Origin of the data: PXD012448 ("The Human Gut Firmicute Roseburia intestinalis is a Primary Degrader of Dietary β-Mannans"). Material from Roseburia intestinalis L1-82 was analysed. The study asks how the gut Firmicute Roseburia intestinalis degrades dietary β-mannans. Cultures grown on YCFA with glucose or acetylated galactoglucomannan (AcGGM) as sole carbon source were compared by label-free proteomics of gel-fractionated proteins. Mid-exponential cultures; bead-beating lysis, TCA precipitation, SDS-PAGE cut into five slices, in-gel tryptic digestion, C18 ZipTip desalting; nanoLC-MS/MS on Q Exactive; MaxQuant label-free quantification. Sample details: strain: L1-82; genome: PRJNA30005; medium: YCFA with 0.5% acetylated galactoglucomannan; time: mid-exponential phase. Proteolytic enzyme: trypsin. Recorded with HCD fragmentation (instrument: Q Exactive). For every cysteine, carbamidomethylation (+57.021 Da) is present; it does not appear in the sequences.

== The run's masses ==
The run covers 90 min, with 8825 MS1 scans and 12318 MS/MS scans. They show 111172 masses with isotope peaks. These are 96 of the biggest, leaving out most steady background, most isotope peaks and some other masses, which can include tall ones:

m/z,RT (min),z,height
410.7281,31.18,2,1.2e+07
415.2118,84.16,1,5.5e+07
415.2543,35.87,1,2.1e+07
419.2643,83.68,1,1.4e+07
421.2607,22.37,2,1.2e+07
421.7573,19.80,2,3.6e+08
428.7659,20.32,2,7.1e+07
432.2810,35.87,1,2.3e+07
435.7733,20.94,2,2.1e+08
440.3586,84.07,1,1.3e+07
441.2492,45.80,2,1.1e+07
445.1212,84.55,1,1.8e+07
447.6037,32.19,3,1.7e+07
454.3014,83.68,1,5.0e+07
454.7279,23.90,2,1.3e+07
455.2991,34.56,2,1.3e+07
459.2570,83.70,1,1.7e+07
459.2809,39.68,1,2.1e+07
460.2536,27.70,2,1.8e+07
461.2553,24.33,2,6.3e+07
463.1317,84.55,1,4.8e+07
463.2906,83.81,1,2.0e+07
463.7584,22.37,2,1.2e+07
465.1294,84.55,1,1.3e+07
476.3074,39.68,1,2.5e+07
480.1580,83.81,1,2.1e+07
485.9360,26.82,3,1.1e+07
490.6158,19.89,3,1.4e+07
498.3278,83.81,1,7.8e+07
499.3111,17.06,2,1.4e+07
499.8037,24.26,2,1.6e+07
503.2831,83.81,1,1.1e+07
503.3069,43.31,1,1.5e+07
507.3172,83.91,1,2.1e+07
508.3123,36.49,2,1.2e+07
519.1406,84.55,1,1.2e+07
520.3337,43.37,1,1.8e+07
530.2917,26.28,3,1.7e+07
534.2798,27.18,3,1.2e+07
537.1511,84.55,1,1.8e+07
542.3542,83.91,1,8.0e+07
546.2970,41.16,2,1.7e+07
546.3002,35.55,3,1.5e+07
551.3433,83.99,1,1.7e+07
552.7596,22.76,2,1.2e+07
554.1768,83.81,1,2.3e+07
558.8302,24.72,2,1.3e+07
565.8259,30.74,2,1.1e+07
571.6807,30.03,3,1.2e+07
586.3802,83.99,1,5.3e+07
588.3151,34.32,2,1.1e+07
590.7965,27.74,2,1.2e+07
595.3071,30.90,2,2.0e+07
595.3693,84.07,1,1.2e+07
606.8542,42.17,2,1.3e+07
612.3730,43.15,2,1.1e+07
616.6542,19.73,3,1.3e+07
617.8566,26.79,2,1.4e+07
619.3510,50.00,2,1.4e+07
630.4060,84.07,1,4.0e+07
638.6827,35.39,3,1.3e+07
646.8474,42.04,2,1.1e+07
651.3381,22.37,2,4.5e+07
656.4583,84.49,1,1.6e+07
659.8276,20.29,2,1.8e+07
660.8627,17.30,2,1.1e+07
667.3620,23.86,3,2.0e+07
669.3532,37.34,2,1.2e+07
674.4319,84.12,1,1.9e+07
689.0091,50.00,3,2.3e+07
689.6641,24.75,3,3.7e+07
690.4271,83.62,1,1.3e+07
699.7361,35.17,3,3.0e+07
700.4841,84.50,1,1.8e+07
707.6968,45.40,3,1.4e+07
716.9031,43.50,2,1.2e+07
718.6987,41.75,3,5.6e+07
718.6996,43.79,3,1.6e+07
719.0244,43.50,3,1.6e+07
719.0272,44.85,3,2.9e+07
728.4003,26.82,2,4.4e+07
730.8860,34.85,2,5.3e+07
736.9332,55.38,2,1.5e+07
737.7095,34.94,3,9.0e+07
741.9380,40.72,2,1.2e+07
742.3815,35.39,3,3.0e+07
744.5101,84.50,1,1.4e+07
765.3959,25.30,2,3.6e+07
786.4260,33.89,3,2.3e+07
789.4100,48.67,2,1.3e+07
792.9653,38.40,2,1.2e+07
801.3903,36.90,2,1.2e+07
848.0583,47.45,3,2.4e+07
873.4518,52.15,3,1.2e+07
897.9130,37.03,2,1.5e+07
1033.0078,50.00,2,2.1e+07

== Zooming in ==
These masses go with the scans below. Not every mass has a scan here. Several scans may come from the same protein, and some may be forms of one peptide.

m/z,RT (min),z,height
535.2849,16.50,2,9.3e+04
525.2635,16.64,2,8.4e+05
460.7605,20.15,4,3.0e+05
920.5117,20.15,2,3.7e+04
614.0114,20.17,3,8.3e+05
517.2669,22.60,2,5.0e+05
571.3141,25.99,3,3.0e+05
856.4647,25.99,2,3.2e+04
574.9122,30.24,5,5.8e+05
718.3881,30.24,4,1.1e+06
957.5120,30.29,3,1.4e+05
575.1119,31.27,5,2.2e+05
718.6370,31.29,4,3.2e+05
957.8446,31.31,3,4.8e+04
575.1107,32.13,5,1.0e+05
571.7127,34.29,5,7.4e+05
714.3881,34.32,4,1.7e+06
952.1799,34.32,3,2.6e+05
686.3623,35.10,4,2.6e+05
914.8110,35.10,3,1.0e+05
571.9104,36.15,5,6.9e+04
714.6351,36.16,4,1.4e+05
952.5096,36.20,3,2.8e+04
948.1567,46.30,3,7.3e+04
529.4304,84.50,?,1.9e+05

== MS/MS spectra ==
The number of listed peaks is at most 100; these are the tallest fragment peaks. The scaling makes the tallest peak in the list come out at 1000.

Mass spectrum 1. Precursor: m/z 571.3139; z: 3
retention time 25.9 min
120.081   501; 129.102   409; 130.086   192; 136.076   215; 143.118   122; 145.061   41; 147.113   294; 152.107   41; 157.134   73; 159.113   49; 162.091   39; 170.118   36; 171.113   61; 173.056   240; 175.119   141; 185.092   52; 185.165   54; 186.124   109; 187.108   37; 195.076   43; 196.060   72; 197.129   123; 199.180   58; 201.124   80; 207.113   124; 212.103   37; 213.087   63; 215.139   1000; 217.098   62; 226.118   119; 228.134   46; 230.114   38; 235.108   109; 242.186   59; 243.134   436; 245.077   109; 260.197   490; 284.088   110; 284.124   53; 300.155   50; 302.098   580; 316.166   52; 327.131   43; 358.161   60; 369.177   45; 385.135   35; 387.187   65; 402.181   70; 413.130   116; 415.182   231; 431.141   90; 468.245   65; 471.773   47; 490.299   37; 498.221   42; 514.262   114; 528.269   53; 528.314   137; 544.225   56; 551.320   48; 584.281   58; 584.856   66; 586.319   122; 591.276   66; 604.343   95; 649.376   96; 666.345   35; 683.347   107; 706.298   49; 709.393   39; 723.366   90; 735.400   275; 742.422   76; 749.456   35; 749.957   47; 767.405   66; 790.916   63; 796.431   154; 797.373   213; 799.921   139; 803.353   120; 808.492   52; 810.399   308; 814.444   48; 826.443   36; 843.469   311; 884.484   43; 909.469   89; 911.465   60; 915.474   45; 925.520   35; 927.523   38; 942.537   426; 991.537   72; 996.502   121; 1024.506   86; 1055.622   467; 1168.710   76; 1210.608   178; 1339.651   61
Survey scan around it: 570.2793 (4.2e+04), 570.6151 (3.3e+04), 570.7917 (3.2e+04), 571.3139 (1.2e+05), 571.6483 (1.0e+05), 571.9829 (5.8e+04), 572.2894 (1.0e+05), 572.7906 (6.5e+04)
Candidate peptides:
1) LEGDEIIVTRPNDLK, secure
Source protein: Large ribosomal subunit protein uL6 (rplF, A0AAQ2UDQ9)
Ion assignments:
215.14 a2
302.10 int. EGD
260.20 y2
1055.62 y9
243.13 b2
942.54 y8
129.10 y1-H2O
843.47 y7
147.11 y1
735.40 y13^2
173.06 int. GD
415.18 b4
130.09 y1-NH3
799.92 y14^2
528.31 y9^2
586.32 y5
284.09 int. EGD-H2O
245.08 int. DE
649.38 y11^2
431.14 int. EGDE
201.12 int. VT
1168.71 y10
742.42 y6
584.86 y10^2
387.19 a4
790.92 y14-H2O^2
358.16 int. DEI
242.19 y2-H2O
544.23 b5
300.16 b3
471.77 y8^2
327.13 int. PND
145.06 int. GD-CO
212.10 int. PN
826.44 y7-NH3

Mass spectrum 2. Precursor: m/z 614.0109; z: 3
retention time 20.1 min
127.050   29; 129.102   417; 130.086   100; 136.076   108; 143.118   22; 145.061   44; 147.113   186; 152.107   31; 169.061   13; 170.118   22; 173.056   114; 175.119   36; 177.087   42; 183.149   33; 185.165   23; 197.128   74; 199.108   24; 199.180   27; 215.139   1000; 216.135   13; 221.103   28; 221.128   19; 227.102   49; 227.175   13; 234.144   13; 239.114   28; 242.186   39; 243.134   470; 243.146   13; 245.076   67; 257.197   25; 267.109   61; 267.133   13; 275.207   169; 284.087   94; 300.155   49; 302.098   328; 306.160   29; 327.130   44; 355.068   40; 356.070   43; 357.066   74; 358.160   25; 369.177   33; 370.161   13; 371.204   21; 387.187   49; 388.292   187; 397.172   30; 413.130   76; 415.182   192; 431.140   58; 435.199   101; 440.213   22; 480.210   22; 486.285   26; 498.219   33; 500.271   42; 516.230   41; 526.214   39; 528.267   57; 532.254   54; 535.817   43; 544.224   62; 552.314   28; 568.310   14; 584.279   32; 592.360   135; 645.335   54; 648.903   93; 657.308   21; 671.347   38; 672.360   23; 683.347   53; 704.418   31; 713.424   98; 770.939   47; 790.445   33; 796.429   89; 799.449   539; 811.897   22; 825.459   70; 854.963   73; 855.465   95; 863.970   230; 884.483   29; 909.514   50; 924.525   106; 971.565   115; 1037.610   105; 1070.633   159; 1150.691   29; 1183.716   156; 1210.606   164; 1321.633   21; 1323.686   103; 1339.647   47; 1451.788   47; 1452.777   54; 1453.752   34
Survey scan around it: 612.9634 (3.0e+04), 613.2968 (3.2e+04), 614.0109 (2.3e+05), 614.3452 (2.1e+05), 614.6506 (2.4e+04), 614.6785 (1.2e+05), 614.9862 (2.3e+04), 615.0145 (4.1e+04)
Compared with scan 1, the neutral mass is about 128.09 Da heavier. The peaks in common include that scan's b2, b3, b4, b5 and y1. Shifted by that mass, divided by the ion's charge: that scan's y2 to 388.29 (y3 here), y7 to 971.57 (y8 here), y8 to 1070.63 (y9 here), y8^2 to 535.82 (y9^2 here), y9 to 1183.72 (y10 here).
Candidate peptides:
1) LEGDEIIVTRPNDLKK, secure
Source protein: Large ribosomal subunit protein uL6 (rplF, A0AAQ2UDQ9)
Ion assignments:
215.14 a2
799.45 y14^2
243.13 b2
129.10 y1-H2O
302.10 int. EGD
863.97 y15^2
415.18 b4
388.29 y3
147.11 y1
275.21 y2
1070.63 y9
1183.72 y10
592.36 y10^2
971.57 y8
173.06 int. GD
130.09 y1-NH3
713.42 y12^2
855.47 y15-H2O^2 isotope
284.09 int. EGD-H2O
648.90 y11^2
854.96 y15-H2O^2
245.08 int. DE
544.22 b5
431.14 int. EGDE
387.19 a4
300.16 b3
770.94 y13^2
145.06 int. GD-CO
327.13 int. PND
535.82 y9^2
516.23 a5
242.19 int. LK
526.21 b5-H2O
790.45 y14-H2O^2
704.42 y12-H2O^2
397.17 b4-H2O
199.18 int. II-CO
486.29 y8^2
257.20 y2-H2O
358.16 int. DEI
440.21 int. PNDL
657.31 b6
568.31 int. PNDLK
227.18 int. II

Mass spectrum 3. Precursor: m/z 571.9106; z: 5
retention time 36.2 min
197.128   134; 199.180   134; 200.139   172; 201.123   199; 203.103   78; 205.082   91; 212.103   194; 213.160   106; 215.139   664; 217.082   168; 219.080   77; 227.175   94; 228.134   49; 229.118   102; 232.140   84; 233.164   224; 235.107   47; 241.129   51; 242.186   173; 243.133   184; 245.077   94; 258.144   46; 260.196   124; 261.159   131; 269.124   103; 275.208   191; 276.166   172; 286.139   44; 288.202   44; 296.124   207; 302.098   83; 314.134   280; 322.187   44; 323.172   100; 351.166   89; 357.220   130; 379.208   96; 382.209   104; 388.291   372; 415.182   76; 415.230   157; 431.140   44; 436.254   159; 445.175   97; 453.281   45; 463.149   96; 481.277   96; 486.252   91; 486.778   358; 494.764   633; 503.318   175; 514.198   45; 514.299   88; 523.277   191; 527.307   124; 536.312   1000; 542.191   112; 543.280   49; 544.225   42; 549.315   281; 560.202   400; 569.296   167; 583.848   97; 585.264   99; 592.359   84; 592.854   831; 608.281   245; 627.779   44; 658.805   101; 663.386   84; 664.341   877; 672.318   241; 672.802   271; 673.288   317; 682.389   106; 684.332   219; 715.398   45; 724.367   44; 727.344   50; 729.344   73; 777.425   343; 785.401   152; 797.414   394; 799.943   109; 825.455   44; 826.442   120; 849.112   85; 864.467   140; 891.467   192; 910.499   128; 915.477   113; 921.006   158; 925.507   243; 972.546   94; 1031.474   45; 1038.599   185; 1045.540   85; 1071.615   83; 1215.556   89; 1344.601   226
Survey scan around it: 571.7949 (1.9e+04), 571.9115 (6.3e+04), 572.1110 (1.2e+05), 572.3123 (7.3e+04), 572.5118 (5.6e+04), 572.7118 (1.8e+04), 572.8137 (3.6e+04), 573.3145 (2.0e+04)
Candidate peptides:
1) TLPSEMDIKLEGDEIIVTRPN[+0.9840]DLKK, secure
Source protein: Large ribosomal subunit protein uL6 (rplF, A0AAQ2UDQ9)
Ion assignments:
536.31 y9^2
592.85 y10^2
215.14 b2
560.20 int. PSEMD
388.29 y3
486.78 y8^2
673.29 int. PSEMDI
314.13 int. PSE
296.12 int. PSE-H2O
275.21 y2
503.32 y4
569.30 int. PN[+0.9840]DLK
436.25 y7^2
921.01 y16^2
864.47 y15^2
197.13 b2-H2O
527.31 y9-H2O^2
799.94 y14^2
583.85 y10-H2O^2
445.18 int. PSEM
463.15 int. SEMD
972.55 y8
302.10 int. EGD
1071.62 y9
415.18 int. LEGD
715.40 y6
431.14 int. EGDE

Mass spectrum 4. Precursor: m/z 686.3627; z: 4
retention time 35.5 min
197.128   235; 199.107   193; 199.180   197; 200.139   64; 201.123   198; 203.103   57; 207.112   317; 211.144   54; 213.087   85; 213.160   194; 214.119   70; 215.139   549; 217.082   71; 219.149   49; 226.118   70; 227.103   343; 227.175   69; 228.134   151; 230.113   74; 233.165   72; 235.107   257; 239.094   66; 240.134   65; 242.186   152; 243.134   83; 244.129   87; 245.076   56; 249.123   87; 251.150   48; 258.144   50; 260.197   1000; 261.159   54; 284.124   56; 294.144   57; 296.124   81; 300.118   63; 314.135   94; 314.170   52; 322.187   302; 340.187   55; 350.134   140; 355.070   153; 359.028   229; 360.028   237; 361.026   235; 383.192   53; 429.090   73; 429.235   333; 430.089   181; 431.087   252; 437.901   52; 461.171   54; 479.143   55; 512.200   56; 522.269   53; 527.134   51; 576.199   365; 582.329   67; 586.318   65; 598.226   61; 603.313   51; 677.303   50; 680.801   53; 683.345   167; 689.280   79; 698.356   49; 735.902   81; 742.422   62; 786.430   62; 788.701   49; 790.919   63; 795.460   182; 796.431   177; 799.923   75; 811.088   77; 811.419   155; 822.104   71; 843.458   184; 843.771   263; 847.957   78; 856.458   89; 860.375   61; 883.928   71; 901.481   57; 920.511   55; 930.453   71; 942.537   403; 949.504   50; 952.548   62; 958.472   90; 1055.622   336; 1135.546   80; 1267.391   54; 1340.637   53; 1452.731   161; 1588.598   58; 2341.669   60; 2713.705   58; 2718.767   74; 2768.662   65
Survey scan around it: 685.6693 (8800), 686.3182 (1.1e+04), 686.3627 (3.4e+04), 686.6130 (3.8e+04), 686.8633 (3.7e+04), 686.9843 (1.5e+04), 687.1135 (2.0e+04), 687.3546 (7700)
Against scan 1, the neutral mass is about 1030.50 Da heavier. Recurring here: scan 1's y2, y5, y6, y7, y8, y9 and y14^2.
Candidate peptides:
1) TLPSEM[+15.9949]DIKLEGDEIIVTRPNDLK, probable
Source protein: Large ribosomal subunit protein uL6 (rplF, A0AAQ2UDQ9)
Ion assignments:
260.20 y2
215.14 b2
942.54 y8
576.20 int. PSEM[+15.9949]D
1055.62 y9
197.13 b2-H2O
843.46 y7
811.42 y21^3 isotope
242.19 y2-H2O
314.14 int. PSE
856.46 y15^2
296.12 int. PSE-H2O
689.28 int. PSEM[+15.9949]DI
847.96 y15-NH3^2
811.09 y21^3
799.92 y14^2
586.32 y5
790.92 y14-H2O^2
742.42 y6
920.51 y16^2
479.14 int. SEM[+15.9949]D
461.17 int. PSEM[+15.9949]

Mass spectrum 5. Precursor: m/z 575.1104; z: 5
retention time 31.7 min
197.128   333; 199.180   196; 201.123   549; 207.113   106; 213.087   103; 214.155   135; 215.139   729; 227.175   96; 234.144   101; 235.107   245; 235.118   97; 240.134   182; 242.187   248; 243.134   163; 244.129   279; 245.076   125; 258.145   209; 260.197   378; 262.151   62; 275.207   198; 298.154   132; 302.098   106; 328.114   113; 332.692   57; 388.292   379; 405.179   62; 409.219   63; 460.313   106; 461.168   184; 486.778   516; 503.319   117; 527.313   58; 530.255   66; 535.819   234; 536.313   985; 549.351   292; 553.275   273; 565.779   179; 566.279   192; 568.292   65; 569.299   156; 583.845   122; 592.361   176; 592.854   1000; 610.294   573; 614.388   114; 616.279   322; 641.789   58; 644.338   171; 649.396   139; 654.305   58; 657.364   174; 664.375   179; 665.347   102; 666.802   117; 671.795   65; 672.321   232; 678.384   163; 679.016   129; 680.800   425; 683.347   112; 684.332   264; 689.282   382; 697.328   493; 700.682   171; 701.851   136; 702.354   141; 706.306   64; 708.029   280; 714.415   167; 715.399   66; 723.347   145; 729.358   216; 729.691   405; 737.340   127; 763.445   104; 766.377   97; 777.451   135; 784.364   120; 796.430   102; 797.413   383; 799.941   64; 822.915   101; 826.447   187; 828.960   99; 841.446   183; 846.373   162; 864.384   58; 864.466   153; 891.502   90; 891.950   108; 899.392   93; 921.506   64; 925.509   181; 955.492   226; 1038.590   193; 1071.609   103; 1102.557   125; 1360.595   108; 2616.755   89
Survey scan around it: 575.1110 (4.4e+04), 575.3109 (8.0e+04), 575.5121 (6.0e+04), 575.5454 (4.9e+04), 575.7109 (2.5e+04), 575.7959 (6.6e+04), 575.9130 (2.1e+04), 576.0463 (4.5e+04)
Relative to scan 3, this peptide measures about 16.00 Da heavier. The peaks in common include that scan's y4, y6, y8^2, y9, y9^2, y10^2, y14^2 and y15^2.
Candidate peptides:
1) TLPSEM[+15.9949]DIKLEGDEIIVTRPN[+0.9840]DLKK, probable
Source protein: Large ribosomal subunit protein uL6 (rplF, A0AAQ2UDQ9)
Ion assignments:
592.85 y10^2
536.31 y9^2
215.14 b2
486.78 y8^2
689.28 int. PSEM[+15.9949]DI
388.29 y3
197.13 b2-H2O
275.21 y2
461.17 int. PSEM[+15.9949]
864.47 y15^2
723.35 b13^2
649.40 y11^2
583.85 y10-H2O^2
503.32 y4
328.11 int. PN[+0.9840]D
891.95 b16-H2O^2
302.10 int. EGD
1071.61 y9
715.40 y6
799.94 y14^2

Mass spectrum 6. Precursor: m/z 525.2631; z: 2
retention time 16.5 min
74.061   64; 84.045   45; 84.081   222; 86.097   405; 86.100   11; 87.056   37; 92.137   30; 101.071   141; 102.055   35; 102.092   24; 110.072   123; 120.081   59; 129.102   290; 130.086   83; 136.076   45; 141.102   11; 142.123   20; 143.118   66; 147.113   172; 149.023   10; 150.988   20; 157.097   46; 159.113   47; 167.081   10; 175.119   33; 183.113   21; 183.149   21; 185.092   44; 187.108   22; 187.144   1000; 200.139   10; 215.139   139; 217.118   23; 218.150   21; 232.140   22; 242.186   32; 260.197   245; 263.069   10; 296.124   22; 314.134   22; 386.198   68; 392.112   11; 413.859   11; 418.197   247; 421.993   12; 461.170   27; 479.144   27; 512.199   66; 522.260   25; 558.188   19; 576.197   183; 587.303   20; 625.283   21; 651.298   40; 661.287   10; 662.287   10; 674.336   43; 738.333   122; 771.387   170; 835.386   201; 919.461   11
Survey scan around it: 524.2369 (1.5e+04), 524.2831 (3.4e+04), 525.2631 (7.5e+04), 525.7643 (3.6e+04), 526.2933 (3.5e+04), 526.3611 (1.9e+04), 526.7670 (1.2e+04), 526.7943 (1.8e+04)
Candidate peptides:
1) TLPSEM[+15.9949]DIK, secure
Source protein: Large ribosomal subunit protein uL6 (rplF, A0AAQ2UDQ9)
Ion assignments:
187.14 a2
86.10 Imm-L/I
129.10 y1-H2O
418.20 y7^2
260.20 y2
84.08 Imm-K-NH3
835.39 y7
576.20 int. PSEM[+15.9949]D
147.11 y1
771.39 y7-CH4SO
215.14 b2
738.33 y6
130.09 y1-NH3
386.20 y7-CH4SO^2
74.06 a1
157.10 int. PS-CO
84.05 Imm-E-H2O
185.09 int. PS
674.34 y6-CH4SO
651.30 y5
102.06 Imm-E
242.19 y2-H2O
461.17 int. PSEM[+15.9949]
479.14 int. SEM[+15.9949]D
522.26 y4
314.13 int. PSE
296.12 int. PSE-H2O
587.30 y5-CH4SO
392.11 int. EM[+15.9949]D
263.07 int. M[+15.9949]D
167.08 int. PS-H2O

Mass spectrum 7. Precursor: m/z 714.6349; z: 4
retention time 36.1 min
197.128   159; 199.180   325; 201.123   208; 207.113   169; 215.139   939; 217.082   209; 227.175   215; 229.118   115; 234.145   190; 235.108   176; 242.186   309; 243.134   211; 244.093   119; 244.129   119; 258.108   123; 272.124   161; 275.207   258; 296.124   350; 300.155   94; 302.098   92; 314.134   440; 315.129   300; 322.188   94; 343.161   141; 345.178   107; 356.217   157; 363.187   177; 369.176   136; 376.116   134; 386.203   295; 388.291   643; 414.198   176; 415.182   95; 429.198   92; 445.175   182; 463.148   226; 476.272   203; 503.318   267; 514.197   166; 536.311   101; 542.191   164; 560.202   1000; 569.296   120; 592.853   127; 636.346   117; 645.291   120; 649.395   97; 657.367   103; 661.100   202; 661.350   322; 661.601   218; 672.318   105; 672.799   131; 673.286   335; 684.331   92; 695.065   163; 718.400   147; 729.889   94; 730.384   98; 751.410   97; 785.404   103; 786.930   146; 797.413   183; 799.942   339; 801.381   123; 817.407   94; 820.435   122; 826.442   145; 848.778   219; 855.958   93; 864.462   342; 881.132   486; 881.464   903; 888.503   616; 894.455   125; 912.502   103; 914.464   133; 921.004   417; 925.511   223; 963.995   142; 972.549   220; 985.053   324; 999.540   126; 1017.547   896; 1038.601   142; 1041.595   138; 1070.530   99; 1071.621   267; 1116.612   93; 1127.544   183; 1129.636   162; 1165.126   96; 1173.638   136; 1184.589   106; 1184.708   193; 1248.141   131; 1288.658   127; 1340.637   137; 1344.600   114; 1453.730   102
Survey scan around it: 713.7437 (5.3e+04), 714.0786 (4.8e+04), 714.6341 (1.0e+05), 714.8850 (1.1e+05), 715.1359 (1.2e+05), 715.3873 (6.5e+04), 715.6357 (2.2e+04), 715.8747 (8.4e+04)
The same neutral mass as scan 3, in a different charge state and at about the same time. Shared peaks include scan 3's y4, y8, y9, y9^2, y10^2, y14^2, y15^2 and y16^2.
Candidate peptides:
1) TLPSEMDIKLEGDEIIVTRPN[+0.9840]DLKK, probable
Source protein: Large ribosomal subunit protein uL6 (rplF, A0AAQ2UDQ9)
Ion assignments:
560.20 int. PSEMD
215.14 b2
881.46 y23^3 isotope
388.29 y3
881.13 y23^3
314.13 int. PSE
921.00 y16^2
296.12 int. PSE-H2O
864.46 y15^2
799.94 y14^2
673.29 int. PSEMDI
985.05 y17^2
661.35 y23^4 isotope
503.32 y4
1071.62 y9
275.21 y2
463.15 int. SEMD
972.55 y8
848.78 y22^3
661.60 y23^4 2nd isotope
661.10 y23^4
1184.71 y10
445.18 int. PSEM
197.13 b2-H2O
356.22 int. EII
1041.60 y18^2
376.12 int. EMD
592.85 y10^2
569.30 int. PN[+0.9840]DLK
536.31 y9^2
649.40 y11^2
415.18 int. LEGD
300.16 int. LEG
302.10 int. EGD

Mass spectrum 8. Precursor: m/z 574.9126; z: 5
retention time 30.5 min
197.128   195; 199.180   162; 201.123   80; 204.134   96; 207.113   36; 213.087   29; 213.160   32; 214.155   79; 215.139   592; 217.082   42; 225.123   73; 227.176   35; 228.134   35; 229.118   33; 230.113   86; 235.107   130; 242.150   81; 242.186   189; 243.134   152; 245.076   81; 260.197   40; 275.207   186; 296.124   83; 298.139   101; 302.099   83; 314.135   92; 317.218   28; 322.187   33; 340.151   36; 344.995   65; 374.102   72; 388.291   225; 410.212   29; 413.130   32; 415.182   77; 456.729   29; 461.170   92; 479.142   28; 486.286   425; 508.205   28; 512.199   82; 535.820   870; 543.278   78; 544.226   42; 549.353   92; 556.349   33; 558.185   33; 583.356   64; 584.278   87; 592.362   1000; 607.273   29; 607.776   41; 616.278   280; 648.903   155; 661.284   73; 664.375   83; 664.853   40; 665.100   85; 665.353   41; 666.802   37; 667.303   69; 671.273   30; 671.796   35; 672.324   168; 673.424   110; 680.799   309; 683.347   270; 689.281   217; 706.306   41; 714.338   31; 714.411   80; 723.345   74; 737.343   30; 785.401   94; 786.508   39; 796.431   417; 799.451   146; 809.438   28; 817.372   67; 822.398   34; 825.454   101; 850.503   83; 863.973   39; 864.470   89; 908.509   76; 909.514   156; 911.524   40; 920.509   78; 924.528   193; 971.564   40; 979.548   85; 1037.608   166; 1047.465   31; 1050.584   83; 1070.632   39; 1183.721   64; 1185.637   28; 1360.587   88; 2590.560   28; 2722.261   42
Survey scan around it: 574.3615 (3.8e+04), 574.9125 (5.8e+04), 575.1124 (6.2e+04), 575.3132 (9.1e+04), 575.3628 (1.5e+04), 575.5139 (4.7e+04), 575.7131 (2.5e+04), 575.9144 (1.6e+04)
Compared with scan 5, this peptide measures about 0.99 Da lighter. Recurring here: scan 5's b2, b13^2, y2 and y3. Shifted by that mass, divided by the ion's charge: scan 5's y6 to 714.41, y8^2 to 486.29, y9 to 1070.63, y9^2 to 535.82, y10^2 to 592.36.
Candidate peptides:
1) TLPSEM[+15.9949]DIKLEGDEIIVTRPNDLKK, secure
Source protein: Large ribosomal subunit protein uL6 (rplF, A0AAQ2UDQ9)
Ion assignments:
592.36 y10^2
535.82 y9^2
215.14 b2
486.29 y8^2
388.29 y3
689.28 int. PSEM[+15.9949]DI
197.13 b2-H2O
275.21 y2
648.90 y11^2
799.45 y14^2
314.14 int. PSE
461.17 int. PSEM[+15.9949]
302.10 int. EGD
296.12 int. PSE-H2O
714.41 y6
920.51 y16^2
415.18 int. LEGD
723.35 b13^2
1183.72 y10
583.36 y10-H2O^2
971.56 y8
863.97 y15^2
1070.63 y9
714.34 b13-H2O^2
479.14 int. SEM[+15.9949]D

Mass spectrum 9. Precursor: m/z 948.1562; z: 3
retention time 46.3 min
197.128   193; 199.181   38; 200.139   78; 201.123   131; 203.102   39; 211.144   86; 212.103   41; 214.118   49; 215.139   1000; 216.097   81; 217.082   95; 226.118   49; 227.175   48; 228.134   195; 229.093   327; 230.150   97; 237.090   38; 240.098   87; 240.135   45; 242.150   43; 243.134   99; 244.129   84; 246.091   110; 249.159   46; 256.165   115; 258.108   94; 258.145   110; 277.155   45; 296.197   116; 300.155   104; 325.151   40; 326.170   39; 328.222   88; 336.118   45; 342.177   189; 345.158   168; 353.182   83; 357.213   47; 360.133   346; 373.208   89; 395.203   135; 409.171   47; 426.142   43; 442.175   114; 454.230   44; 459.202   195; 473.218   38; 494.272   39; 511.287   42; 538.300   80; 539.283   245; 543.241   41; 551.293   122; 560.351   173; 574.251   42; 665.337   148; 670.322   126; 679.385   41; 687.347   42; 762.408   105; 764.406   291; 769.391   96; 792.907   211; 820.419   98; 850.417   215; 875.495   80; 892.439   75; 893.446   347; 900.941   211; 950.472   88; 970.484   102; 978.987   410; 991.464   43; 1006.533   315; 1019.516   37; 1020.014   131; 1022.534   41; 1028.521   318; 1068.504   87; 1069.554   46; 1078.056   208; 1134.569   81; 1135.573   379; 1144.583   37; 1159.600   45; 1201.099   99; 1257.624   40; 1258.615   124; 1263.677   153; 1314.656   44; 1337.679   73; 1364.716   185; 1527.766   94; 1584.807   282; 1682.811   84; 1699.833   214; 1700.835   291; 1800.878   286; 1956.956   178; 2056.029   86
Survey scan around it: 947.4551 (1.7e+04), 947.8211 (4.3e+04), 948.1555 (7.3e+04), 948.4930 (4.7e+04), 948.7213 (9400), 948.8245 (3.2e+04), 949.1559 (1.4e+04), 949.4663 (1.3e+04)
Candidate peptides:
1) TLINNMVVGVTN[+0.9840]GYTKELEVNGVGYR isolated at M+1, probable
Source protein: Large ribosomal subunit protein uL6 (rplF, A0AAQ2UDQ9)
Ion assignments:
215.14 b2
978.99 y18^2
1135.57 y10
893.45 y8
360.13 int. NNM
229.09 int. NN
1028.52 y19^2
1006.53 y9
764.41 y7
1700.84 y15 isotope
1800.88 y16
1584.81 y14
539.28 b5-NH3
850.42 y15^2
1699.83 y15
792.91 y14^2
900.94 y16^2
1078.06 y20^2
228.13 int. IN
459.20 int. NNMV
197.13 b2-H2O
342.18 int. INN
1364.72 y12
1956.96 y18
345.16 int. NMV
1263.68 y11
665.34 y6
395.20 y3
1020.01 y19-NH3^2
201.12 int. VT
670.32 b6-NH3
551.29 y5
256.17 int. VVG
258.15 int. KE
246.09 int. NM
243.13 int. EL
230.15 int. TK
769.39 b7-NH3
217.08 int. TN[+0.9840]
1527.77 y13
328.22 b3
950.47 y17^2
2056.03 y19
1682.81 y15-NH3
1134.57 y21-H2O^2
538.30 b5-H2O
200.14 int. IN-CO
214.12 int. VN
227.18 int. LI
357.21 int. VGVT
240.14 int. KE-H2O
336.12 int. N[+0.9840]GY
687.35 b6
1257.62 y23^2
494.27 y4
199.18 int. LI-CO
473.22 int. INNM
1019.52 y19-H2O^2

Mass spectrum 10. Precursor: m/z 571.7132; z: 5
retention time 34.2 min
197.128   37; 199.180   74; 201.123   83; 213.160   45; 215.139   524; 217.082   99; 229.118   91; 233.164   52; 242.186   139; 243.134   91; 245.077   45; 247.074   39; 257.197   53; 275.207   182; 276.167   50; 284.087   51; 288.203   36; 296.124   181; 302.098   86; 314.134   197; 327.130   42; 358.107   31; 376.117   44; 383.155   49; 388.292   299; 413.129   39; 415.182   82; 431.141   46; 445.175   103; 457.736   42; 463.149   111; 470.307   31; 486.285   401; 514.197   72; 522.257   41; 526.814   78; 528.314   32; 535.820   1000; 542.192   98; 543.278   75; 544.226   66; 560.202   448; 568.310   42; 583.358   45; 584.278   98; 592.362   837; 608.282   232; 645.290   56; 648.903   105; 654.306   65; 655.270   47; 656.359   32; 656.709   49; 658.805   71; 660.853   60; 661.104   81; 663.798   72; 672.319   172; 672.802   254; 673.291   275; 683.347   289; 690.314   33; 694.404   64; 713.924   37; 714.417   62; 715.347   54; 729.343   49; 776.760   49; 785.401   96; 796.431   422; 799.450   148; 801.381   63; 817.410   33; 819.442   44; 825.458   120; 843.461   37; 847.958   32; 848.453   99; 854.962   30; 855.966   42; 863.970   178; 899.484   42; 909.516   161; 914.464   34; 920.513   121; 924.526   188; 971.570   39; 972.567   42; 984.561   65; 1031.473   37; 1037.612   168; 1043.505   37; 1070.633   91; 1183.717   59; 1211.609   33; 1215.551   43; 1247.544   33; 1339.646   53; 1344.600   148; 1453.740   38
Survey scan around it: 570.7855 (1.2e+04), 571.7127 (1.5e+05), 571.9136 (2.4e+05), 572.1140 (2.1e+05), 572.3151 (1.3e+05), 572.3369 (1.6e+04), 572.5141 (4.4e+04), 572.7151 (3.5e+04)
Relative to scan 7, this peptide measures about 0.98 Da lighter. Shared peaks include that scan's b2, y2 and y3. Shifted by that mass, divided by the ion's charge: that scan's y8 to 971.57, y9 to 1070.63, y9^2 to 535.82, y10 to 1183.72, y10^2 to 592.36.
Candidate peptides:
1) TLPSEMDIKLEGDEIIVTRPNDLKK, secure
Source protein: Large ribosomal subunit protein uL6 (rplF, A0AAQ2UDQ9)
Ion assignments:
535.82 y9^2
592.36 y10^2
215.14 b2
560.20 int. PSEMD
486.29 y8^2
388.29 y3
673.29 int. PSEMDI
314.13 int. PSE
275.21 y2
296.12 int. PSE-H2O
863.97 y15^2
799.45 y14^2
242.19 int. IK
920.51 y16^2
463.15 int. SEMD
648.90 y11^2
445.18 int. PSEM
217.08 int. SE
848.45 y22^3
243.13 int. LE
229.12 int. DI
1070.63 y9
302.10 int. EGD
201.12 int. VT
415.18 int. LEGD
526.81 y9-H2O^2
984.56 y17^2
694.40 y18^3
714.42 y6
1183.72 y10
715.35 b13^2
257.20 y2-H2O
284.09 int. EGD-H2O
656.71 y17^3
431.14 int. EGDE
583.36 y10-H2O^2
245.08 int. DE
213.16 int. IV
819.44 y21^3
376.12 int. EMD
327.13 int. PND
972.57 y8 isotope
568.31 parent-NH3^5
971.57 y8
247.07 int. MD
197.13 b2-H2O
358.11 int. EMD-H2O
470.31 int. IVTR
854.96 y15-H2O^2

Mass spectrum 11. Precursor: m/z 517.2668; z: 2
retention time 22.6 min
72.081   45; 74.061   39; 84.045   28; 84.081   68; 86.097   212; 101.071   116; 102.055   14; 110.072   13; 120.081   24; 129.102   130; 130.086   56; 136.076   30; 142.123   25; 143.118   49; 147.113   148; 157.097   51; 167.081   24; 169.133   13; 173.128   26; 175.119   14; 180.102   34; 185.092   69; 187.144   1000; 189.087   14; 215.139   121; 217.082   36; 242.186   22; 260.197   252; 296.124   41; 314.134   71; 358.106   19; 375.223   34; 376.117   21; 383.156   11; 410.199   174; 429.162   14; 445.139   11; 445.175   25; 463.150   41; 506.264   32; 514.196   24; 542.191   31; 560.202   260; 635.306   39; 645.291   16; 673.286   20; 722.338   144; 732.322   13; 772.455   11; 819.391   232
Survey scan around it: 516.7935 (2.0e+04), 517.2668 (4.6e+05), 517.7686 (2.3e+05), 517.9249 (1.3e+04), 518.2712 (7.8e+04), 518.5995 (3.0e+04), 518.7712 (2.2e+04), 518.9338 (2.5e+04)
Against scan 6, the neutral mass is about 15.99 Da lighter. Shared peaks include that scan's b2, y1 and y2. Moved by the same mass, divided by the ion's charge: scan 6's y4 to 506.26, y5 to 635.31, y6 to 722.34, y7 to 819.39, y7^2 to 410.20.
Candidate peptides:
1) TLPSEMDIK, secure
Source protein: Large ribosomal subunit protein uL6 (rplF, A0AAQ2UDQ9)
Ion assignments:
187.14 a2
560.20 int. PSEMD
260.20 y2
819.39 y7
86.10 Imm-L/I
410.20 y7^2
147.11 y1
722.34 y6
129.10 y1-H2O
215.14 b2
314.13 int. PSE
185.09 int. PS
84.08 Imm-K-NH3
130.09 y1-NH3
157.10 int. PS-CO
463.15 int. SEMD
296.12 int. PSE-H2O
635.31 y5
74.06 a1
217.08 int. SE
375.22 y3
506.26 y4
84.05 Imm-E-H2O
445.18 int. PSEM
167.08 int. PS-H2O
242.19 y2-H2O
376.12 int. EMD
673.29 int. PSEMDI
358.11 int. EMD-H2O
189.09 int. SE-CO
102.06 Imm-E

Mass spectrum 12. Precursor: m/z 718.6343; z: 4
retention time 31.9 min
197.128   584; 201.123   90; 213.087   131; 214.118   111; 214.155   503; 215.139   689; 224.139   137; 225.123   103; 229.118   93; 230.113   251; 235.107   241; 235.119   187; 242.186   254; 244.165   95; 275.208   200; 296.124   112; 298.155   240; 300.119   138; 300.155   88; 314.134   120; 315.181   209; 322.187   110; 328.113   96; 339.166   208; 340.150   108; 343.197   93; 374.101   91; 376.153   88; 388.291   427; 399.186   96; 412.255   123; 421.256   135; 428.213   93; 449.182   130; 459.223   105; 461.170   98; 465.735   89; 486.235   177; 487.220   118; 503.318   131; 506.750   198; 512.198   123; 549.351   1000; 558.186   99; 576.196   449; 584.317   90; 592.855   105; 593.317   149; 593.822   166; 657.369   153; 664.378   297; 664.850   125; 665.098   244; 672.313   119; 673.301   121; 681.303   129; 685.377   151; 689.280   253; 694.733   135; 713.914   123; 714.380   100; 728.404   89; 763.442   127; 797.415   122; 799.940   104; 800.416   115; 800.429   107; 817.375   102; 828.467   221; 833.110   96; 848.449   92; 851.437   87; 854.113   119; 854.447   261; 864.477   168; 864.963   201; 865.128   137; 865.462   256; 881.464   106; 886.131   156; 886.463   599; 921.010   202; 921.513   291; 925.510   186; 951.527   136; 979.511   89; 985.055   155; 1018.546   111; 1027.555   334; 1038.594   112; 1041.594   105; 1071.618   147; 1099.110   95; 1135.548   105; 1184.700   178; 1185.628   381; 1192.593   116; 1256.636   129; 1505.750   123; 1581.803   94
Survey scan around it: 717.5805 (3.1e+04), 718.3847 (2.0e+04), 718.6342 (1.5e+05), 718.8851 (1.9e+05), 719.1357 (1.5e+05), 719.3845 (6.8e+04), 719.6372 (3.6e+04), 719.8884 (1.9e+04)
Same neutral mass as scan 5, at another charge and at about the same time. The peaks in common include scan 5's b2, y2, y3, y4, y9, y10^2 and y14^2.
Candidate peptides:
1) TLPSEM[+15.9949]DIKLEGDEIIVTRPN[+0.9840]DLKK, probable
Source protein: Large ribosomal subunit protein uL6 (rplF, A0AAQ2UDQ9)
Ion assignments:
215.14 b2
886.46 y23^3
197.13 b2-H2O
576.20 int. PSEM[+15.9949]D
388.29 y3
921.51 y16^2 isotope
854.45 y22^3 isotope
689.28 int. PSEM[+15.9949]DI
665.10 y23^4
921.01 y16^2
275.21 y2
1184.70 y10
985.06 y17^2
1071.62 y9
694.73 y18^3
503.32 y4
713.91 y12^2
314.13 int. PSE
854.11 y22^3
296.12 int. PSE-H2O
592.86 y10^2
1041.59 y18^2
799.94 y14^2
714.38 parent-NH3^4
461.17 int. PSEM[+15.9949]
328.11 int. PN[+0.9840]D
1099.11 y19^2
300.16 int. LEG
376.15 int. M[+15.9949]DI

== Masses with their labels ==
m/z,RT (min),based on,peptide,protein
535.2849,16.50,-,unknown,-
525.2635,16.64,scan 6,TLPSEM[+15.9949]DIK,rplF
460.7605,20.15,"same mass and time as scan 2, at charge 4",LEGDEIIVTRPNDLKK,rplF
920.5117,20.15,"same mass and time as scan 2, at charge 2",LEGDEIIVTRPNDLKK,rplF
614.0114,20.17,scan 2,LEGDEIIVTRPNDLKK,rplF
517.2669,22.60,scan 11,TLPSEMDIK,rplF
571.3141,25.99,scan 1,LEGDEIIVTRPNDLK,rplF
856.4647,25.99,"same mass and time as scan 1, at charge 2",LEGDEIIVTRPNDLK,rplF
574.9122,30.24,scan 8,TLPSEM[+15.9949]DIKLEGDEIIVTRPNDLKK,rplF
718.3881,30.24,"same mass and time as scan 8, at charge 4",TLPSEM[+15.9949]DIKLEGDEIIVTRPNDLKK,rplF
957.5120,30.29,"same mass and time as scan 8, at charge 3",TLPSEM[+15.9949]DIKLEGDEIIVTRPNDLKK,rplF
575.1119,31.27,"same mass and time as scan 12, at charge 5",TLPSEM[+15.9949]DIKLEGDEIIVTRPN[+0.9840]DLKK,rplF
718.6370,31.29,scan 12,TLPSEM[+15.9949]DIKLEGDEIIVTRPN[+0.9840]DLKK,rplF
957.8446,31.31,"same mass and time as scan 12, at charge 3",TLPSEM[+15.9949]DIKLEGDEIIVTRPN[+0.9840]DLKK,rplF
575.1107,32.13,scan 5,TLPSEM[+15.9949]DIKLEGDEIIVTRPN[+0.9840]DLKK,rplF
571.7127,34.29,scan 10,TLPSEMDIKLEGDEIIVTRPNDLKK,rplF
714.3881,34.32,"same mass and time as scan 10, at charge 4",TLPSEMDIKLEGDEIIVTRPNDLKK,rplF
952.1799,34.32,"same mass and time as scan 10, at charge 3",TLPSEMDIKLEGDEIIVTRPNDLKK,rplF
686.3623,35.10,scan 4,TLPSEM[+15.9949]DIKLEGDEIIVTRPNDLK,rplF
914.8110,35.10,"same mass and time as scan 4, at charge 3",TLPSEM[+15.9949]DIKLEGDEIIVTRPNDLK,rplF
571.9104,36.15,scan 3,TLPSEMDIKLEGDEIIVTRPN[+0.9840]DLKK,rplF
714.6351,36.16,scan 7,TLPSEMDIKLEGDEIIVTRPN[+0.9840]DLKK,rplF
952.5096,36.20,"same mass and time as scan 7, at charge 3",TLPSEMDIKLEGDEIIVTRPN[+0.9840]DLKK,rplF
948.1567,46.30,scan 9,TLINNMVVGVTN[+0.9840]GYTKELEVNGVGYR isolated at M+1,rplF
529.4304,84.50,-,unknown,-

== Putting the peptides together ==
- Scans 1, 2, 3, 4, 5, 6, 7, 8, 9, 10, 11 and 12: 6 peptides of Large ribosomal subunit protein uL6 (rplF, A0AAQ2UDQ9). These scans cover residues 37-61 and 71-96 of its 179 residues.